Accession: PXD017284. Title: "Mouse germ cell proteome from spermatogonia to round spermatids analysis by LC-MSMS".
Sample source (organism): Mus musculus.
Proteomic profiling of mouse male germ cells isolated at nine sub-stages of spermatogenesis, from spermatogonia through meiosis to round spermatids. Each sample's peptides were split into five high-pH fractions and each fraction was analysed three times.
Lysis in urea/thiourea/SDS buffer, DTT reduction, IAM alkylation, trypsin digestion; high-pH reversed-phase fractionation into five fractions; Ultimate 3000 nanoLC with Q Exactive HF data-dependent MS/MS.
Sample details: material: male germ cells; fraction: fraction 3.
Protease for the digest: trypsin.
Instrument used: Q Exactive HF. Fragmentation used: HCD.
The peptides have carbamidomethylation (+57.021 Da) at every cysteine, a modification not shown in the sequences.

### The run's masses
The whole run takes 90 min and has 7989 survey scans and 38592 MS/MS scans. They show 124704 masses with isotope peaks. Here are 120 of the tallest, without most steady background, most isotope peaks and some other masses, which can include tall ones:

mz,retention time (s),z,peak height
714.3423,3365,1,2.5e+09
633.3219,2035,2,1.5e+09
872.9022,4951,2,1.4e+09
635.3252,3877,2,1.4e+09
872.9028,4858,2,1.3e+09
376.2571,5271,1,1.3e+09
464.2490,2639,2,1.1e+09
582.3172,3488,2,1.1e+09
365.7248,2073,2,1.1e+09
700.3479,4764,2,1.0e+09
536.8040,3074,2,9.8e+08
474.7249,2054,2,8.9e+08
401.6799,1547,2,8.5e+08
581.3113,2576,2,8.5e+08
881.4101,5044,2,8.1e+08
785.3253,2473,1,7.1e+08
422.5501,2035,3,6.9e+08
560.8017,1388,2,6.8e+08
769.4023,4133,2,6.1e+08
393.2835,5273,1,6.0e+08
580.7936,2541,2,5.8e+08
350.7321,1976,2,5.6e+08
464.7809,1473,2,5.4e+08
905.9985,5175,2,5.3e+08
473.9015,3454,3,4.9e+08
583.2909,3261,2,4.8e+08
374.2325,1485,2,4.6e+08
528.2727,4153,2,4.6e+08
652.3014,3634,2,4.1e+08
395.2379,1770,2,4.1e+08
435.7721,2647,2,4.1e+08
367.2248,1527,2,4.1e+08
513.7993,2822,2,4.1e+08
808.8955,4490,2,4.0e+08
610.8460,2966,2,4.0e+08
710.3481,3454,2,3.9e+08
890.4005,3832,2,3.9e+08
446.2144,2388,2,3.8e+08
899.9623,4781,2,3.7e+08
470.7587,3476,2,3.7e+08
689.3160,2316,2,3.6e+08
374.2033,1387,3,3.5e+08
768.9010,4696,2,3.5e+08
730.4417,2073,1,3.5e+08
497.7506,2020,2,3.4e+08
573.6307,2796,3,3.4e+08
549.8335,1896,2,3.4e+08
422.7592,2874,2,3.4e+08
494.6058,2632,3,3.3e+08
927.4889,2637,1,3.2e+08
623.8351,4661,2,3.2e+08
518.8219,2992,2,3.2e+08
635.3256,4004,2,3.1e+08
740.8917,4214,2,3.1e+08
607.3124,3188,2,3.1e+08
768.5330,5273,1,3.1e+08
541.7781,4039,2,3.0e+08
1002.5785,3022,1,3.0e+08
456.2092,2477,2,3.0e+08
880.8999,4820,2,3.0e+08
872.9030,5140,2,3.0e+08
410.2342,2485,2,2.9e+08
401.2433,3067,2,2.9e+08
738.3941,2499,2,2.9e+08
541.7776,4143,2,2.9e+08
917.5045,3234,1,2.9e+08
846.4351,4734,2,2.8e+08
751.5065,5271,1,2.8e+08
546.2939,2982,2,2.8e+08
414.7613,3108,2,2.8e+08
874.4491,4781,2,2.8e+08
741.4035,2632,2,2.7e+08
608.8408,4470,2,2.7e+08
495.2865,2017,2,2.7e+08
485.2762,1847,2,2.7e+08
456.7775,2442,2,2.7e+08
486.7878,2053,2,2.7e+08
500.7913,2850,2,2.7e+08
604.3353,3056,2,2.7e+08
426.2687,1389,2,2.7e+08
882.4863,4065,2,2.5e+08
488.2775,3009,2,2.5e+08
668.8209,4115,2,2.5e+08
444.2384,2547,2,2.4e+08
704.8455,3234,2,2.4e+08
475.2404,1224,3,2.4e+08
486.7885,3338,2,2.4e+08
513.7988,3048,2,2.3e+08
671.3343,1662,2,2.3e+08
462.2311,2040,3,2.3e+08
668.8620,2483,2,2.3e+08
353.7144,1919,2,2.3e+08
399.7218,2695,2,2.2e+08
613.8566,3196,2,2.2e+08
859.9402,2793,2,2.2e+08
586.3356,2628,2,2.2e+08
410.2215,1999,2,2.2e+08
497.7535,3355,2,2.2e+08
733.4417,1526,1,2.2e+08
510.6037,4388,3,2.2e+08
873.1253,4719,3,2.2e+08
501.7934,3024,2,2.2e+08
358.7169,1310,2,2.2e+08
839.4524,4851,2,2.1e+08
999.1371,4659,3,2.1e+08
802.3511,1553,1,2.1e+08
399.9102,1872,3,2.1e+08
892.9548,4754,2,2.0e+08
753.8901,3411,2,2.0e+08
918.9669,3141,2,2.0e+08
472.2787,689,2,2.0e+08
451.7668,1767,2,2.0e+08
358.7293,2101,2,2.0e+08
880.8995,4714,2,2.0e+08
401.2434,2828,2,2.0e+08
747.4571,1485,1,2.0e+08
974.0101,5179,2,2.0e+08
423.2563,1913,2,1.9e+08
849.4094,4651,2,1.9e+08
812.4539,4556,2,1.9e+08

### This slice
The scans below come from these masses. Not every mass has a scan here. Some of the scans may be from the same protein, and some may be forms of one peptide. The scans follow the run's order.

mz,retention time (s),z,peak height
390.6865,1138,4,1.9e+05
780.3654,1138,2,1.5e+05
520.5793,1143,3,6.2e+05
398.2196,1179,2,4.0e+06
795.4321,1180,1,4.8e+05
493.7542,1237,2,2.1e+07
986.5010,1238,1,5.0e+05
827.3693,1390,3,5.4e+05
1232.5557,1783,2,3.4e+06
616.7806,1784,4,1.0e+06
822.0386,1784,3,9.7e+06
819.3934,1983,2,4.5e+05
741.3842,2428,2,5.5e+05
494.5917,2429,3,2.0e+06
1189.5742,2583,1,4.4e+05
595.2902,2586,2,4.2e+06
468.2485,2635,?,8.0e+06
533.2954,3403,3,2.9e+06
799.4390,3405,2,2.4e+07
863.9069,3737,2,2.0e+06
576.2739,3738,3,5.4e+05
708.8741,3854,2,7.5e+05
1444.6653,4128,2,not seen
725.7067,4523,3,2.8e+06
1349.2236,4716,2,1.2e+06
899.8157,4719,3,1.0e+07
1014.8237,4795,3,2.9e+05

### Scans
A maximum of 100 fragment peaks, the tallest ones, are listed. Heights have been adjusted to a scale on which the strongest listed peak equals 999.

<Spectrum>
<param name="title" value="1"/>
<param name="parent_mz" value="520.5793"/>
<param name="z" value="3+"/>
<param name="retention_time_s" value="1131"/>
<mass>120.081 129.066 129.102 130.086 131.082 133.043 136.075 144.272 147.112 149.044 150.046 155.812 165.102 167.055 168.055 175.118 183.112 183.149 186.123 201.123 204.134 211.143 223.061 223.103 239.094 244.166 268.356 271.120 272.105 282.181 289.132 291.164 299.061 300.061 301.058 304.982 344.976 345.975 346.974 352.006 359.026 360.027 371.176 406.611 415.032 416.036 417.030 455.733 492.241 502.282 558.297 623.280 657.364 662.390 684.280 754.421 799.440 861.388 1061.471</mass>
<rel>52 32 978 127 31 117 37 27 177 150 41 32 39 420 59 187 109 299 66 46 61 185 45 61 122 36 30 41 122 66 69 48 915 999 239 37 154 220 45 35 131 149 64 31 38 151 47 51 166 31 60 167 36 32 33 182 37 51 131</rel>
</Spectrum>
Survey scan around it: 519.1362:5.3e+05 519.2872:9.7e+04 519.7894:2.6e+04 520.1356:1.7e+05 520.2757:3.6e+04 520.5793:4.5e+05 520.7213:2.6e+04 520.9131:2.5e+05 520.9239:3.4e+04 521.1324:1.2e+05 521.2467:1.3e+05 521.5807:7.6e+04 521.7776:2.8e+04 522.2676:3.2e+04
Peak labels: y(1)-18 (129.10); y(1)-17 (130.09); C(cam) immonium (133.04); y(1) (147.11); y(2)-18 (186.12); y(2) (204.13); b(2)-18 (271.12); b(2)-17 (272.11); b(2) (289.13); y(3) (291.16); y(5) (492.24); y(6) (623.28); y(8) (861.39); y(10) (1061.47)
Likeliest peptide: KCPLAETHMNSSGK
Reliability: probable, 90%

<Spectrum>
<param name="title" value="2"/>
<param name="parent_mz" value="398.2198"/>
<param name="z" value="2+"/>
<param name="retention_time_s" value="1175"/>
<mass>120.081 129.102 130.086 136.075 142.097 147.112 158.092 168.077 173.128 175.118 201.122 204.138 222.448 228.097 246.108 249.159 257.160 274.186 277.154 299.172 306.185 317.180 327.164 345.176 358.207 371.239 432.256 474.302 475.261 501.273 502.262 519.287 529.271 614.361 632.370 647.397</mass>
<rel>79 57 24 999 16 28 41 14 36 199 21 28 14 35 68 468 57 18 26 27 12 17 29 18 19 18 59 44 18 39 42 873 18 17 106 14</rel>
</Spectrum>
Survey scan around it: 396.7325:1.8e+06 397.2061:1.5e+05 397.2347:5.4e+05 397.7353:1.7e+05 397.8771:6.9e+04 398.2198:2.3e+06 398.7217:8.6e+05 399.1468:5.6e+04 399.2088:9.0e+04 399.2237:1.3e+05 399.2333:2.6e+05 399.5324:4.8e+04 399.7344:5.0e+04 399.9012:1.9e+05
Peak labels: Y immonium (136.08); y(1)-17 (158.09); internal-IS-28 (173.13); y(1) (175.12); internal-IS (201.12); internal-SGT-18 (228.10); internal-SGT (246.11); a(2) (249.16); y(2)-17 (257.16); y(2) (274.19); b(2) (277.15); internal-SGTV (345.18); y(3)-17 (358.21); y(4) (432.26); y(5)-18 (501.27); y(5)-17 (502.26); y(5) (519.29); y(6)-18 (614.36); y(6) (632.37)
Likeliest peptide: YISGTVR
Reliability: secure, 99%

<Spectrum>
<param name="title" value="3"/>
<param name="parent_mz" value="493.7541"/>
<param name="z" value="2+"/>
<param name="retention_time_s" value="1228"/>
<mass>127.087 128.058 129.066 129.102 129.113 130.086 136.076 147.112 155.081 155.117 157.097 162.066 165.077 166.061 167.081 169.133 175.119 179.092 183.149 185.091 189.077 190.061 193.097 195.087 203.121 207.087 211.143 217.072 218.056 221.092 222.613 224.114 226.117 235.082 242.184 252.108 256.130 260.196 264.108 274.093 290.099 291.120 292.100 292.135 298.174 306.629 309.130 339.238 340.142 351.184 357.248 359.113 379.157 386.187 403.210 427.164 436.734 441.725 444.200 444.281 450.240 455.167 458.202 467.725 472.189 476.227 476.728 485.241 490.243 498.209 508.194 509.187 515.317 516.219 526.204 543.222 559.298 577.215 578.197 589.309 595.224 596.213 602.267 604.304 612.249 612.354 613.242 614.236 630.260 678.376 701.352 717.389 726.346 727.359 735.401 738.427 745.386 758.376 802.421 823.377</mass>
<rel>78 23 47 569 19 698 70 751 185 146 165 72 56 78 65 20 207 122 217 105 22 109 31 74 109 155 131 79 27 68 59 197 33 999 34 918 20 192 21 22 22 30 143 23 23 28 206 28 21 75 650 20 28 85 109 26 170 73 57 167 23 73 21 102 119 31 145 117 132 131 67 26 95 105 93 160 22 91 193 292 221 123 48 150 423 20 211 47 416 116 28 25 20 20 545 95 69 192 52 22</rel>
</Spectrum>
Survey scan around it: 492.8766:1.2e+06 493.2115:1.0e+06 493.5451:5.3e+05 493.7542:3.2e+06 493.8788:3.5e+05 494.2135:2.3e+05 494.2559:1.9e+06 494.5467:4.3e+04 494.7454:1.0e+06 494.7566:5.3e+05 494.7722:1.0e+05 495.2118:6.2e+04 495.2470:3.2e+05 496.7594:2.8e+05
Peak labels: y(1)-18 (129.10); y(1)-17 (130.09); Y immonium (136.08); y(1) (147.11); internal-SP-28 (157.10); internal-SP-18 (167.08); internal-PL-28 (183.15); internal-SP (185.09); internal-GY-28 (193.10); internal-HG (195.09); internal-PL (211.14); internal-GY (221.09); a(2) (224.11); b(2)-17 (235.08); y(2)-18 (242.18); b(2) (252.11); internal-ASP (256.13); y(2) (260.20); b(3)-18 (291.12); b(3)-17 (292.10); internal-SPL (298.17); b(6)-18(2+) (306.63); b(3) (309.13); y(3)-18 (339.24); y(3) (357.25); internal-GYAS (379.16); y(8)(2+) (436.73); a(4) (444.20); y(4) (444.28); b(4)-17 (455.17); b(4) (472.19); parent-17(2+) (485.24); y(5) (515.32); b(5)-17 (526.20); a(6) (602.27); b(6)-18 (612.25); b(6) (630.26); y(6) (678.38); y(7)-18 (717.39); y(7) (735.40); b(8)-17 (823.38)
Likeliest peptide: NHGYASPLK
Reliability: secure, 99%

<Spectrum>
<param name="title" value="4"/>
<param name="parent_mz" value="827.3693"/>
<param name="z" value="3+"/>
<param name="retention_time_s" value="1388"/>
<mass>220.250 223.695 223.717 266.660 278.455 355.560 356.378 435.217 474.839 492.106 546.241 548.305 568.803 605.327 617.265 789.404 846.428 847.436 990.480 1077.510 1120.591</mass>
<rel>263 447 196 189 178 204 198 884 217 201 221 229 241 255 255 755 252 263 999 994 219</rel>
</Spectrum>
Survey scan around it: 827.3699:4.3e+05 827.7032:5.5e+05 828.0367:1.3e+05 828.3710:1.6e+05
Peak labels: y(5) (435.22); b(7) (546.24); y(6) (548.31); y(7) (605.33); b(8) (617.27); y(9) (789.40); y(10) (846.43); y(10) isotope (847.44); y(12) (990.48); y(13) (1077.51)
Likeliest peptide: AAGAM(ox)AGAAGGSGAGGSGGASGSGPSGLGSGSK
Reliability: probable, 90%

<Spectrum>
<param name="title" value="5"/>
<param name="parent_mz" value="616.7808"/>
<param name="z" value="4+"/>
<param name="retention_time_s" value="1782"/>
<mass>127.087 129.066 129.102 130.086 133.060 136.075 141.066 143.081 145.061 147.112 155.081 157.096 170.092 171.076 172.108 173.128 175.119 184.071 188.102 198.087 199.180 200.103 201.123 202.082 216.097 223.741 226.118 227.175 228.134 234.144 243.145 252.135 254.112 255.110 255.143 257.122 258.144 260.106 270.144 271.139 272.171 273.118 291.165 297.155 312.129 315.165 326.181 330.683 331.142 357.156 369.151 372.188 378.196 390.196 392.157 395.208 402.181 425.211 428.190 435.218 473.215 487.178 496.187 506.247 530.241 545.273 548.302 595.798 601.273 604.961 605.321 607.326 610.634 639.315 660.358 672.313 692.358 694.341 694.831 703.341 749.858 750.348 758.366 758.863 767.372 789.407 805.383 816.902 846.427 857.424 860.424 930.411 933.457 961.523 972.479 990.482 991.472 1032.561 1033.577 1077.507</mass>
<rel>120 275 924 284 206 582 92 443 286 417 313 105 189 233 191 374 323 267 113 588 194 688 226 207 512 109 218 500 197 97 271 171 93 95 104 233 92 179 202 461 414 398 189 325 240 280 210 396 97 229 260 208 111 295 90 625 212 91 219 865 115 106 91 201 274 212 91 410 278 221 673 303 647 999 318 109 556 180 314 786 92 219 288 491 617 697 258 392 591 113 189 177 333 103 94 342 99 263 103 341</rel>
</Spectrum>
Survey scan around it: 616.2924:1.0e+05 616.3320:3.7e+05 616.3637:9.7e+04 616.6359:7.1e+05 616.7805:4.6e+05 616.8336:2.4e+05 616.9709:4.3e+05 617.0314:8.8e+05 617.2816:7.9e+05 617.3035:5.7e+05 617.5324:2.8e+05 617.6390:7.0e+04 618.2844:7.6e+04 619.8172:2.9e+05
Against scan 4, the neutral mass is about 15.99 Da lighter. Recurring here: scan 4's y(5), y(6), y(7), y(9), y(10), y(12) and y(13). Shifted by that mass: scan 4's b(7) to 530.24, b(8) to 601.27.
Peak labels: y(1)-18 (129.10); y(1)-17 (130.09); b(2) (143.08); y(1) (147.11); a(3) (172.11); internal-GGS-18 (184.07); internal-SGA-18 (198.09); b(3) (200.10); internal-GGS (202.08); internal-SGA (216.10); internal-GLG (228.13); y(2) (234.14); a(4) (243.15); internal-GAAG (257.12); internal-SGL (258.14); internal-GAM (260.11); b(4) (271.14); internal-AGGS (273.12); y(3) (291.17); internal-SGLG (315.17); internal-AGAM (331.14); y(4) (378.20); y(9)(2+) (395.21); b(5) (402.18); y(5) (435.22); b(6) (473.22); b(7) (530.24); y(6) (548.30); b(8) (601.27); y(7) (605.32); b(9) (672.31); y(8) (692.36); y(9) (789.41); y(10) (846.43); b(13) (930.41); y(11) (933.46); y(12)-18 (972.48); y(12) (990.48); y(13) (1077.51)
Likeliest peptide: AAGAMAGAAGGSGAGGSGGASGSGPSGLGSGSK
Reliability: secure, 99%

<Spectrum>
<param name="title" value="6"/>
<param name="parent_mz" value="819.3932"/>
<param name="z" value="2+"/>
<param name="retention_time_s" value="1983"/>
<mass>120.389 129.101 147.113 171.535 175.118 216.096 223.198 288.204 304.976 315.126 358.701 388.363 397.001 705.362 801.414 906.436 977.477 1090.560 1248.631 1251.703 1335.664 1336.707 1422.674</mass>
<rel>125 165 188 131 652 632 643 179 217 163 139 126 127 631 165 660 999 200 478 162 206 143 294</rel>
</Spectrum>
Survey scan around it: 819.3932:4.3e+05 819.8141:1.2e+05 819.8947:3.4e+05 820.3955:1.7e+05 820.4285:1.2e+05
Peak labels: y(1) (175.12); b(2) (216.10); y(6) (705.36); y(8) (906.44); y(9) (977.48); y(10) (1090.56); y(12) (1248.63); y(13) (1335.66); y(14) (1422.67)
Likeliest peptide: SQSSGTLASNPGTFQR
Reliability: secure, 99%

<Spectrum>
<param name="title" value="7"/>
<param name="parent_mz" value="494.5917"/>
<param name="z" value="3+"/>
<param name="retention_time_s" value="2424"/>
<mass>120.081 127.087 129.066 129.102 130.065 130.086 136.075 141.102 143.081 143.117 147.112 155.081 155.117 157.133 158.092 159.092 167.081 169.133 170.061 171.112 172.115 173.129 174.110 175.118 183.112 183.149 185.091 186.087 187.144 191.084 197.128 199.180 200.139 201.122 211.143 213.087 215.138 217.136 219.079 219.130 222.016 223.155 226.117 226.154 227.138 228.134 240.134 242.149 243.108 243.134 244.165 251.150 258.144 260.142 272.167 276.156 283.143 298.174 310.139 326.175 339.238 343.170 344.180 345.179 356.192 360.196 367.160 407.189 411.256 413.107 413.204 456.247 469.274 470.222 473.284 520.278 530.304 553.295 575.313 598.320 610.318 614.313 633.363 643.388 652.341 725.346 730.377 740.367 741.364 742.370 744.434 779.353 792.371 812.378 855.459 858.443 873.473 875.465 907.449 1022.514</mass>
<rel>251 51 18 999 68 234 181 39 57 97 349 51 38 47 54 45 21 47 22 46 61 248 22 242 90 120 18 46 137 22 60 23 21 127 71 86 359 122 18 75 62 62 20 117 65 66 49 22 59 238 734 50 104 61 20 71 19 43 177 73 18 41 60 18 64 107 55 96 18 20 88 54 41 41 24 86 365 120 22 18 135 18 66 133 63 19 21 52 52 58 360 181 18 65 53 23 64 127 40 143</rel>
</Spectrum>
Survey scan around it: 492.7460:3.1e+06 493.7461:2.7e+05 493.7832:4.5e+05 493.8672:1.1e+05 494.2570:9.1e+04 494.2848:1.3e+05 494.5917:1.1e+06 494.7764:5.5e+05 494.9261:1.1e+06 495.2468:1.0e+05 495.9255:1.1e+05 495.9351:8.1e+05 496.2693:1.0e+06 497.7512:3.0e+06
Peak labels: y(1)-18 (129.10); y(1)-17 (130.09); y(1) (147.11); a(2) (173.13); b(2)-18 (183.11); b(2) (201.12); y(2)-18 (226.15); y(2)-17 (227.14); y(2) (244.17); internal-PLS (298.17); internal-PPD (310.14); internal-KPL (339.24); internal-DGPP (367.16); internal-PPDP (407.19); internal-PLSD (413.20); y(4) (456.25); internal-PLSDG (470.22); y(5) (553.30); y(6) (610.32); y(7) (725.35); y(8) (812.38); y(9)-18 (907.45); y(10) (1022.51)
Likeliest peptide: LSMKPLSDGPPDPK
Reliability: secure, 99%
Probably co-isolated: LETLGIGQR, charge 2, m/z 493.78; its peaks: y(1) (175.12); b(2) (243.13); b(3) (344.18); y(3) (360.20); y(4) (473.28); y(5) (530.30); y(6) (643.39); y(7) (744.43); y(8) (873.47)

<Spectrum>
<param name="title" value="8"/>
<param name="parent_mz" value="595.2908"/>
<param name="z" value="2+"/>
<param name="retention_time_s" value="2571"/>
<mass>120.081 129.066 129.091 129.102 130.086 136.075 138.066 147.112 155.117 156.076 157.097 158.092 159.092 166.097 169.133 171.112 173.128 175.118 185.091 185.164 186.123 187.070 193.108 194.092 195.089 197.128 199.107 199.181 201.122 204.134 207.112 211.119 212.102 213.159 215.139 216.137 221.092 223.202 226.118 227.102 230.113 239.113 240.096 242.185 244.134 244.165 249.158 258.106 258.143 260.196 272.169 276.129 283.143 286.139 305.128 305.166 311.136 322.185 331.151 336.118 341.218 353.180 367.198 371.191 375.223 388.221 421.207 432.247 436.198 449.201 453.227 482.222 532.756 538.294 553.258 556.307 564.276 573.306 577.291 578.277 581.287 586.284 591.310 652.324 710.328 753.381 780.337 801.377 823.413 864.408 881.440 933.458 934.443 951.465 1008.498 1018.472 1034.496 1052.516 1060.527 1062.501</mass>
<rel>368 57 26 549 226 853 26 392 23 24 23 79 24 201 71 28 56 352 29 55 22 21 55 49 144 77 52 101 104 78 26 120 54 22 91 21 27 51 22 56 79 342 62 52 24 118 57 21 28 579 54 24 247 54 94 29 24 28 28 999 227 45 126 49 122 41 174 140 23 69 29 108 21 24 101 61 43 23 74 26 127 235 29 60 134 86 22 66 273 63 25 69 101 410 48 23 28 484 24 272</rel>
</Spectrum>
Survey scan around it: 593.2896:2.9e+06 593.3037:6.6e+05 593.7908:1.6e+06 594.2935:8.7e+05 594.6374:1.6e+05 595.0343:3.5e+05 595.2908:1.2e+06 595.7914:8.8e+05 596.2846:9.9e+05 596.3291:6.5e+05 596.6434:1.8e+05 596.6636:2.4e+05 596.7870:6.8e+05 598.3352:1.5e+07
Peak labels: F immonium (120.08); y(1)-17 (158.09); y(1) (175.12); a(2) (211.12); b(2) (239.11); y(2) (322.19); internal-QLE-18 (353.18); internal-QLE (371.19); y(3)-17 (436.20); y(3) (453.23); y(4) (581.29); parent-18(2+) (586.28); y(5) (710.33); y(6) (823.41); y(7)-18 (933.46); y(7)-17 (934.44); y(7) (951.47); y(8) (1052.52)
Likeliest peptide: HTQLEQMFR
Reliability: secure, 99%

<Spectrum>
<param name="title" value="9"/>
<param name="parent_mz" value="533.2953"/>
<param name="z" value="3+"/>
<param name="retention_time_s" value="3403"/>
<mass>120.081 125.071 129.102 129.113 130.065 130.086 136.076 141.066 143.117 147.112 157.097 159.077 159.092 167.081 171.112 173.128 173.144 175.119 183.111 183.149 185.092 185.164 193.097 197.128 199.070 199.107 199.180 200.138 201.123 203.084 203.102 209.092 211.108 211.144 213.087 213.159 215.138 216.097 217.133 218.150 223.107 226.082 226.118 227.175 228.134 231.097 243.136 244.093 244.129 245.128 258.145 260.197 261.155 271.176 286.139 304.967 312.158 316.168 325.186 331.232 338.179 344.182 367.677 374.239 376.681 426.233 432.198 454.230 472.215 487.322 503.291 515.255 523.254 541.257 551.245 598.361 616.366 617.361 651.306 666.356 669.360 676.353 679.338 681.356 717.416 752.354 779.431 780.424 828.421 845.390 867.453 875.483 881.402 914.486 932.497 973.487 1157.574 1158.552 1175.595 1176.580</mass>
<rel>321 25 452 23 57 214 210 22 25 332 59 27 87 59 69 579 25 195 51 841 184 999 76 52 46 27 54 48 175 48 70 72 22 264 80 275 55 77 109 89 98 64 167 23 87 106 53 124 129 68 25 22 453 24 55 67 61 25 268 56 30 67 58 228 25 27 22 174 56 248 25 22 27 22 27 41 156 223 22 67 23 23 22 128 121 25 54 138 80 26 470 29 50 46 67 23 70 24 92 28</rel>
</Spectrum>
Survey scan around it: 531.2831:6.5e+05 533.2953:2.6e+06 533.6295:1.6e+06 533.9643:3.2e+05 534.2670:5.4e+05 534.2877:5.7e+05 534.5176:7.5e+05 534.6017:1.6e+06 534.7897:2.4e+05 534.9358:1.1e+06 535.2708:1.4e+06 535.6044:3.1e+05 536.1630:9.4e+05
Peak labels: y(1)-18 (129.10); y(1)-17 (130.09); y(1) (147.11); a(2) (185.16); b(2) (213.16); internal-GGT (216.10); internal-EGG-18 (226.08); internal-EGG (244.09); y(2)-17 (244.13); y(2) (261.16); internal-PIN (325.19); internal-TEL (344.18); y(3) (374.24); internal-PINE (454.23); y(4) (487.32); y(5) (616.37); y(6) (717.42); b(8) (780.42); y(8) (875.48); y(9)-18 (914.49); y(9) (932.50); y(11)-18 (1157.57); y(11)-17 (1158.55); y(11) (1175.60)
Likeliest peptide: LVPINEGGTTELLNK
Reliability: secure, 99%

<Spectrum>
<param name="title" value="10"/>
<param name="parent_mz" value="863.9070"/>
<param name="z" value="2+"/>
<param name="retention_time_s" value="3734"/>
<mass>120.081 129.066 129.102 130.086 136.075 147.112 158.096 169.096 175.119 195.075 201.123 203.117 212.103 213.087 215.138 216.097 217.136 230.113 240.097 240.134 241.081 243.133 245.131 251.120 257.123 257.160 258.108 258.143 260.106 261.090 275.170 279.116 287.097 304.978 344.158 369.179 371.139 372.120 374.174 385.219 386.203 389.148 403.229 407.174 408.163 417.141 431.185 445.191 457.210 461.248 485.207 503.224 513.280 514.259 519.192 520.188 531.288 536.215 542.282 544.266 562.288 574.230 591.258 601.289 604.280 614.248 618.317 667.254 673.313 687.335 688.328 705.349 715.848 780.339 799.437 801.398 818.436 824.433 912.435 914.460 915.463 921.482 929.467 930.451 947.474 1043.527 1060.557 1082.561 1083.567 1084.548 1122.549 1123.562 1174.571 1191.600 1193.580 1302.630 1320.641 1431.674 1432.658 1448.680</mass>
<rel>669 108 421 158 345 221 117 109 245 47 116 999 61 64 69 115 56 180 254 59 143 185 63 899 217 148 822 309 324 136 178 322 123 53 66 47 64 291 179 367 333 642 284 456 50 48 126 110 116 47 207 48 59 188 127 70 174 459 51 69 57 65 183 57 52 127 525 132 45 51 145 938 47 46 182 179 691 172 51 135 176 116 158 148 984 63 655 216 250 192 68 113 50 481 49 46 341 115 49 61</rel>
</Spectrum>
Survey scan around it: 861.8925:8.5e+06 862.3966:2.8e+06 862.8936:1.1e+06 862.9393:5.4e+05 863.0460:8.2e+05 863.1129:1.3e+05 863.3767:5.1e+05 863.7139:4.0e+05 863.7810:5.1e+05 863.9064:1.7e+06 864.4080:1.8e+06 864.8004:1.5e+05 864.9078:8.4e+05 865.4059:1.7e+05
Peak labels: F immonium (120.08); y(1)-18 (129.10); y(1)-17 (130.09); y(1) (147.11); internal-LS (201.12); internal-IE-28 (215.14); internal-SQ (216.10); internal-MI-28 (217.14); internal-QE-28 (230.11); internal-QE-18 (240.10); internal-IE (243.13); internal-MI (245.13); a(2) (251.12); internal-QQ (257.12); y(2)-18 (257.16); internal-QE (258.11); y(2)-17 (258.14); internal-MQ (260.11); internal-EM (261.09); y(2) (275.17); b(2) (279.12); internal-SQQ (344.16); internal-MQE-18 (371.14); internal-EMI (374.17); y(3)-18 (385.22); y(3)-17 (386.20); internal-MQE (389.15); y(3) (403.23); b(3) (407.17); internal-SSQQ (431.19); y(4)-18 (513.28); y(4)-17 (514.26); b(4)-17 (519.19); internal-MQEM (520.19); y(4) (531.29); b(4) (536.22); y(5)-17 (601.29); y(5) (618.32); b(5) (667.25); y(6)-18 (687.34); y(6)-17 (688.33); y(6) (705.35); y(12)-18(2+) (715.85); b(6) (780.34); y(7)-17 (801.40); y(7) (818.44); y(8)-18 (929.47); y(8)-17 (930.45); y(8) (947.47); y(9)-17 (1043.53); y(9) (1060.56); y(10)-17 (1174.57); y(10) (1191.60); y(11)-18 (1302.63); y(11) (1320.64); y(12)-17 (1431.67)
Likeliest peptide: FMQEMIELSSQQQK
Reliability: secure, 99%

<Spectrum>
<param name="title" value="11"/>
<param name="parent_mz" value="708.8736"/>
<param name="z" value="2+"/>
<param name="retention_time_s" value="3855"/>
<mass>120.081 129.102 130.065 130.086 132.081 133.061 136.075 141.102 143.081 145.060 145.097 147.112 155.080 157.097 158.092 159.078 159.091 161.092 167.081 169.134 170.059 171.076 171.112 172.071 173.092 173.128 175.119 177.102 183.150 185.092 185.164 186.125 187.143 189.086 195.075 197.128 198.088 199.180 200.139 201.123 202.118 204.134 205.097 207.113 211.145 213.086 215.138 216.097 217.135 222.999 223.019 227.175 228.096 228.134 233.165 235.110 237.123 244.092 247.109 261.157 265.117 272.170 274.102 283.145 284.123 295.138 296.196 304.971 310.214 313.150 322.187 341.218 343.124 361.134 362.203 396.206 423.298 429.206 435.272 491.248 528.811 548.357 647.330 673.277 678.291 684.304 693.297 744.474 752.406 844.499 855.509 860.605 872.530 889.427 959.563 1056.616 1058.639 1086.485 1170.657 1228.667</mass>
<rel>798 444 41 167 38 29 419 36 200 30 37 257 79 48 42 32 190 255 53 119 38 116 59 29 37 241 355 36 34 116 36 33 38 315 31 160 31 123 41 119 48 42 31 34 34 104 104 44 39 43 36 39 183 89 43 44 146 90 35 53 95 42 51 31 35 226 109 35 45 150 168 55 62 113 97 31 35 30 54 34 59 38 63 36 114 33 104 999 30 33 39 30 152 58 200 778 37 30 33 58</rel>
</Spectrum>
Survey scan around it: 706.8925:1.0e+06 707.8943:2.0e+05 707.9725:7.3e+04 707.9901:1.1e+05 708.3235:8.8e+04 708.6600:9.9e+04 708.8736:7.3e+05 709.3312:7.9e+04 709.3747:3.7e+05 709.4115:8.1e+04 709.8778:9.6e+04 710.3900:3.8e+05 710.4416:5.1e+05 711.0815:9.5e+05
Peak labels: F immonium (120.08); internal-PS-28 (157.10); y(1)-17 (158.09); a(2) (161.09); internal-PS-18 (167.08); internal-PV-28 (169.13); b(2)-18 (171.08); y(1) (175.12); internal-PS (185.09); b(2) (189.09); internal-PV (197.13); internal-SQ-18 (198.09); internal-LL-28 (199.18); internal-DP (213.09); internal-SQ (216.10); internal-LL (227.18); b(3)-18 (228.10); internal-LF-28 (233.17); internal-LF (261.16); internal-TGD (274.10); internal-PSQ-18 (295.14); internal-PVL (310.21); internal-PSQ (313.15); y(2) (322.19); b(4)-18 (343.12); b(4) (361.13); internal-PVLL (423.30); y(3) (435.27); y(9)(2+) (528.81); y(4) (548.36); b(7) (673.28); y(6) (744.47); y(7)-17 (855.51); y(7) (872.53); y(8) (959.56); y(9) (1056.62); y(11) (1228.67)
Likeliest peptide: STGDPSQPVLLFR
Reliability: secure, 99%

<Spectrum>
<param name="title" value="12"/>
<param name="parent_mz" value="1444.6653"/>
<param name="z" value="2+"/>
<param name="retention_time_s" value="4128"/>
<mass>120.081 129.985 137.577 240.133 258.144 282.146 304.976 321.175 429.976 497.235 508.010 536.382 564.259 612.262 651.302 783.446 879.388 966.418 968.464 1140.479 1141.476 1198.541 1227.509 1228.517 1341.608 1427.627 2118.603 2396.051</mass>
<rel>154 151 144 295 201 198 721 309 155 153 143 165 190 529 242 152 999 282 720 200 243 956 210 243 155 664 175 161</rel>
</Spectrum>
Peak labels: F immonium (120.08); b(3)-18 (240.13); b(3) (258.14); internal-SPP (282.15); y(3) (321.18); internal-PPSSQ (497.24); y(5) (564.26); internal-PPSSQD (612.26); y(8) (879.39); y(9) (966.42); y(11) (1140.48); y(11) isotope (1141.48); y(12) (1227.51); y(12) isotope (1228.52); y(14) (1427.63)
Likeliest peptide: ASVFSPPSSQDSGLVSLSSSSPMSNESSK isolated at M+2
Reliability: favoured, 75%
Other contenders: ASVFSPPSSQ(deam)DSGLVSLSSSSPMSNESSK isolated at M+1 (outside chance, 15%)
The 1 Da shift has two readings: isotope or deamidation.

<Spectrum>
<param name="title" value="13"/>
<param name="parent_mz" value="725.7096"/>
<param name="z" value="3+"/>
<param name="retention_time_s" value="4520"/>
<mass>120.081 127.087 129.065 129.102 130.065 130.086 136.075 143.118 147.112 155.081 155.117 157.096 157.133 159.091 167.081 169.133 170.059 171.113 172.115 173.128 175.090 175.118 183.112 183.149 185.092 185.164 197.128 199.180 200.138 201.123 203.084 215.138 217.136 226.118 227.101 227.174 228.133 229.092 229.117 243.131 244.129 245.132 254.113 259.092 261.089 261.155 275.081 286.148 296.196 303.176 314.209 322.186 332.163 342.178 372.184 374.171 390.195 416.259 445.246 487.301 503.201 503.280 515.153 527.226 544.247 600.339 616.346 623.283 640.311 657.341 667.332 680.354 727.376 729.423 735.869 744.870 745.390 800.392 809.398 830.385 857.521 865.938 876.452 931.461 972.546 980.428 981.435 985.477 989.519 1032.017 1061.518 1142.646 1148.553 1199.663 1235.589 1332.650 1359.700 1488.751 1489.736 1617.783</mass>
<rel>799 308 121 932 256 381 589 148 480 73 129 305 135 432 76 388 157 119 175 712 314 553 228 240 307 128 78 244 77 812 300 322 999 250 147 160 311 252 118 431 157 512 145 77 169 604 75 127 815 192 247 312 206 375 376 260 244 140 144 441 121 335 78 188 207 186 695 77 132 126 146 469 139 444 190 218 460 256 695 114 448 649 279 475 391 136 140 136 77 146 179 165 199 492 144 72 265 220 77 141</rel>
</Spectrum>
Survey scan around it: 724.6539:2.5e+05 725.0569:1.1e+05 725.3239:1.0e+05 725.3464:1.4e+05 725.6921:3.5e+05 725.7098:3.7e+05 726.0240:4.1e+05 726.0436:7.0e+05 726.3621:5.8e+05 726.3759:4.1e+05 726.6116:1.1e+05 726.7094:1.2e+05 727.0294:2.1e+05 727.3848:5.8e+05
Peak labels: a(2) (173.13); y(1) (175.12); b(2)-18 (183.11); b(2) (201.12); internal-GGL (228.13); internal-CGG (275.08); y(2)-17 (286.15); b(3)-18 (296.20); y(2) (303.18); b(3) (314.21); internal-SIM (332.16); internal-MIE (374.17); y(3) (416.26); b(4) (445.25); y(4) (487.30); y(11)(2+) (600.34); y(5) (616.35); y(12)(2+) (680.35); y(6) (729.42); y(13)-18(2+) (735.87); y(13)(2+) (744.87); y(14)-18(2+) (800.39); y(14)(2+) (809.40); y(7) (857.52); y(15)(2+) (865.94); y(16)(2+) (931.46); y(8) (972.55); y(10) (1142.65); y(11) (1199.66); y(12) (1359.70); y(13) (1488.75); y(14) (1617.78)
Likeliest peptide: LSIMIEECGGLDKIEALQR
Reliability: secure, 99%

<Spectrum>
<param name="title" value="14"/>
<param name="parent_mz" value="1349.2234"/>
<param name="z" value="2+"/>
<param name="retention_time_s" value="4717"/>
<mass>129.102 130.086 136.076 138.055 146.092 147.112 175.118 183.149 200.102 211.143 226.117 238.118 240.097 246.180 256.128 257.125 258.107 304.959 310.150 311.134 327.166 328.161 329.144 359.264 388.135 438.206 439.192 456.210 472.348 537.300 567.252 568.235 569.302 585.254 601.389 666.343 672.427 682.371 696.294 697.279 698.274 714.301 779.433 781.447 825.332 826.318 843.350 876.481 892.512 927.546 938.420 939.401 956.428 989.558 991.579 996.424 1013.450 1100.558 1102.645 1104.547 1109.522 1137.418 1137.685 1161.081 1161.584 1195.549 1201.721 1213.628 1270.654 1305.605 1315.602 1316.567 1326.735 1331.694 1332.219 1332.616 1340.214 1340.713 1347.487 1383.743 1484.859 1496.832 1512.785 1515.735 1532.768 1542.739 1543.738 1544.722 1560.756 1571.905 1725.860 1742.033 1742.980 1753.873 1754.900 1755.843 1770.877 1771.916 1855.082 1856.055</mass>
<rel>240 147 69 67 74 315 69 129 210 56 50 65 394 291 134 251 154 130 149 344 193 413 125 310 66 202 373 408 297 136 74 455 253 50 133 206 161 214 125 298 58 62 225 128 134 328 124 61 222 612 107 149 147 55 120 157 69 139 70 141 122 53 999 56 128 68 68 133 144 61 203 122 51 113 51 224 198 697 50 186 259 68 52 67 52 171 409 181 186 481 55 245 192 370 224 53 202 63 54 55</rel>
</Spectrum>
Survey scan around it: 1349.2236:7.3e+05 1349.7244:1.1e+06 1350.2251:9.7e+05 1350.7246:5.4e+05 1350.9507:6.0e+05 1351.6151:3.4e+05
Peak labels: y(1)-18 (129.10); y(1)-17 (130.09); y(1) (147.11); internal-PI-28 (183.15); internal-QA (200.10); internal-PI (211.14); internal-PSA-18 (238.12); b(2)-17 (240.10); y(2) (246.18); internal-PSA (256.13); b(2) (257.13); internal-QE (258.11); b(3)-18 (310.15); b(3)-17 (311.13); internal-PSAA (327.17); b(3) (328.16); internal-AQE (329.14); y(3) (359.26); internal-EEE (388.14); b(4)-18 (438.21); b(4)-17 (439.19); internal-PSAAE (456.21); y(4) (472.35); internal-PLPSAA (537.30); b(5)-18 (567.25); b(5)-17 (568.24); b(5) (585.25); y(5) (601.39); y(6) (672.43); b(6)-18 (696.29); b(6)-17 (697.28); b(6) (714.30); b(7)-18 (825.33); b(7)-17 (826.32); b(7) (843.35); y(9) (927.55); b(8)-18 (938.42); b(8)-17 (939.40); b(8) (956.43); b(9)-17 (996.42); b(9) (1013.45); b(21)-18(2+) (1104.55); y(11) (1137.69); b(22)-18(2+) (1161.08); b(22)-17(2+) (1161.58); b(11)-18 (1195.55); b(12)-18 (1332.62); parent-18(2+) (1340.21); parent-17(2+) (1340.71); y(14) (1484.86); a(14) (1532.77); b(14)-18 (1542.74); b(14)-17 (1543.74); b(14) (1560.76); y(15) (1571.91); y(17) (1742.03); b(16)-17 (1753.87); b(16) (1770.88); y(18) (1855.08)
Likeliest peptide: QQAQEEELGISHPIPLPSAAELLVK
Reliability: secure, 99%

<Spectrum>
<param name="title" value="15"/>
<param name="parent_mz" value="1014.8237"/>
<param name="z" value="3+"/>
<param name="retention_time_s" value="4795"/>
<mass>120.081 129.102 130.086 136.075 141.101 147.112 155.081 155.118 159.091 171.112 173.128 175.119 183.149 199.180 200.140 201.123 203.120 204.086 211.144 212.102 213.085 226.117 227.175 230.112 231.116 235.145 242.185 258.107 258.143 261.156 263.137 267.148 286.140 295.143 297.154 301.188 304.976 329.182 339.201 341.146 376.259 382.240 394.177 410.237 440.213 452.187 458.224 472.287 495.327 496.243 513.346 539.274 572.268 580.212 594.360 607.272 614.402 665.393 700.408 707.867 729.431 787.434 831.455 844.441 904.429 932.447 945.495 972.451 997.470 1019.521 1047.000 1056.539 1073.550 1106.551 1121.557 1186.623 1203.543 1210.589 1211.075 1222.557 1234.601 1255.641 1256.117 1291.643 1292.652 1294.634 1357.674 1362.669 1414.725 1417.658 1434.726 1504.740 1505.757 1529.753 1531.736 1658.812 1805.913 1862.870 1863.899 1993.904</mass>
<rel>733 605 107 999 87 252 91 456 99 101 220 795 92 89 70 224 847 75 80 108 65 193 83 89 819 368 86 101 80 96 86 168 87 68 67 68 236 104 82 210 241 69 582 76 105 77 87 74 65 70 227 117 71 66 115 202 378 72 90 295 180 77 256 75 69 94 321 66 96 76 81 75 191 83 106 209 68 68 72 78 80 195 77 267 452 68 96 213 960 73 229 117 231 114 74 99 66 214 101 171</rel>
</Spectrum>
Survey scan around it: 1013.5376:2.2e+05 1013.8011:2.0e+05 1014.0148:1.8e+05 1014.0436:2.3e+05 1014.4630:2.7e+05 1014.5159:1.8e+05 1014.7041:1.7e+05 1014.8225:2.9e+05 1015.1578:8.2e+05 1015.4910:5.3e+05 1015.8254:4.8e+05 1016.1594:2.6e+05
Peak labels: F immonium (120.08); Y immonium (136.08); internal-AV (171.11); y(1) (175.12); internal-PI-28 (183.15); y(3)-17(2+) (200.14); a(2) (203.12); internal-PI (211.14); internal-QT-18 (212.10); internal-DP (213.09); internal-QT (230.11); b(2) (231.12); internal-YV-28 (235.15); internal-IK (242.19); internal-YV (263.14); internal-VEG (286.14); internal-GTAV (329.18); b(3) (394.18); internal-LQTD (458.22); y(4) (513.35); y(5) (614.40); y(12)(2+) (707.87); y(6) (729.43); y(7) (844.44); b(9)-18 (932.45); y(8) (945.50); y(17)(2+) (997.47); y(18)(2+) (1047.00); y(9)-17 (1056.54); y(9) (1073.55); y(10) (1186.62); y(22)(2+) (1211.08); y(12) (1414.73); y(13) (1529.75); y(14) (1658.81); y(16) (1862.87); y(17) (1993.90)
Likeliest peptide: VMYVEGTAVVMGFEDPMLQTDDTPIKR
Reliability: secure, 99%

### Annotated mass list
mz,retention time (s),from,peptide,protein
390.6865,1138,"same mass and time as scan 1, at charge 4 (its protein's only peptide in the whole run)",KCPLAETHMNSSGK,Lrrc42 (rests on one peptide)
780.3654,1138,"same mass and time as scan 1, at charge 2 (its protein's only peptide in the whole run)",KCPLAETHMNSSGK,Lrrc42 (rests on one peptide)
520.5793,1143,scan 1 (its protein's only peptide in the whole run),KCPLAETHMNSSGK,Lrrc42 (rests on one peptide)
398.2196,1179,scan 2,YISGTVR,Arfgef1
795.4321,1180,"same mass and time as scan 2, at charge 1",YISGTVR,Arfgef1
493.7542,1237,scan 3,NHGYASPLK,Dmrt1
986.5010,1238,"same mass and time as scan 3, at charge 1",NHGYASPLK,Dmrt1
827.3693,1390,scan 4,AAGAM(ox)AGAAGGSGAGGSGGASGSGPSGLGSGSK,Dmrt1
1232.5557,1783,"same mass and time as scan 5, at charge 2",AAGAMAGAAGGSGAGGSGGASGSGPSGLGSGSK,Dmrt1
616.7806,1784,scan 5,AAGAMAGAAGGSGAGGSGGASGSGPSGLGSGSK,Dmrt1
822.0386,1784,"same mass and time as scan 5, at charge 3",AAGAMAGAAGGSGAGGSGGASGSGPSGLGSGSK,Dmrt1
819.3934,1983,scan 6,SQSSGTLASNPGTFQR,Derpc
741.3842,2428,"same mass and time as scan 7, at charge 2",LSMKPLSDGPPDPK,Arfgef1
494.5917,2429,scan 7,LSMKPLSDGPPDPK,Arfgef1
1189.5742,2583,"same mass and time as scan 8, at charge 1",HTQLEQMFR,Sbds
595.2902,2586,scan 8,HTQLEQMFR,Sbds
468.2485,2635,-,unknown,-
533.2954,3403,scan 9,LVPINEGGTTELLNK,Lztfl1
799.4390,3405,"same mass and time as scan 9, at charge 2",LVPINEGGTTELLNK,Lztfl1
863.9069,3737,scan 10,FMQEMIELSSQQQK,Edem3
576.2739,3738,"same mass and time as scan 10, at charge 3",FMQEMIELSSQQQK,Edem3
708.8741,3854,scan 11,STGDPSQPVLLFR,Itpa
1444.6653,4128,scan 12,ASVFSPPSSQDSGLVSLSSSSPMSNESSK isolated at M+2 (uncertain),Dmrt1
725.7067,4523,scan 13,LSIMIEECGGLDKIEALQR,Kpna2
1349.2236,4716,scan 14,QQAQEEELGISHPIPLPSAAELLVK,Dmrt1
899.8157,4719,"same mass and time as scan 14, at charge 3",QQAQEEELGISHPIPLPSAAELLVK,Dmrt1
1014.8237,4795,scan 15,VMYVEGTAVVMGFEDPMLQTDDTPIKR,Mindy3

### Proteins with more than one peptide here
- Scans 2 and 7: 2 peptides of Brefeldin A-inhibited guanine nucleotide-exchange protein 1 (Arfgef1, G3X9K3). These scans cover residues 430-443 and 1065-1071 of its 1846 residues.
- Scans 3, 4, 5, 12 and 14: 4 peptides of Doublesex- and mab-3-related transcription factor 1 (Dmrt1, Q9QZ59). These scans cover residues 34-66, 79-87, 122-146 and 319-347 of its 374 residues.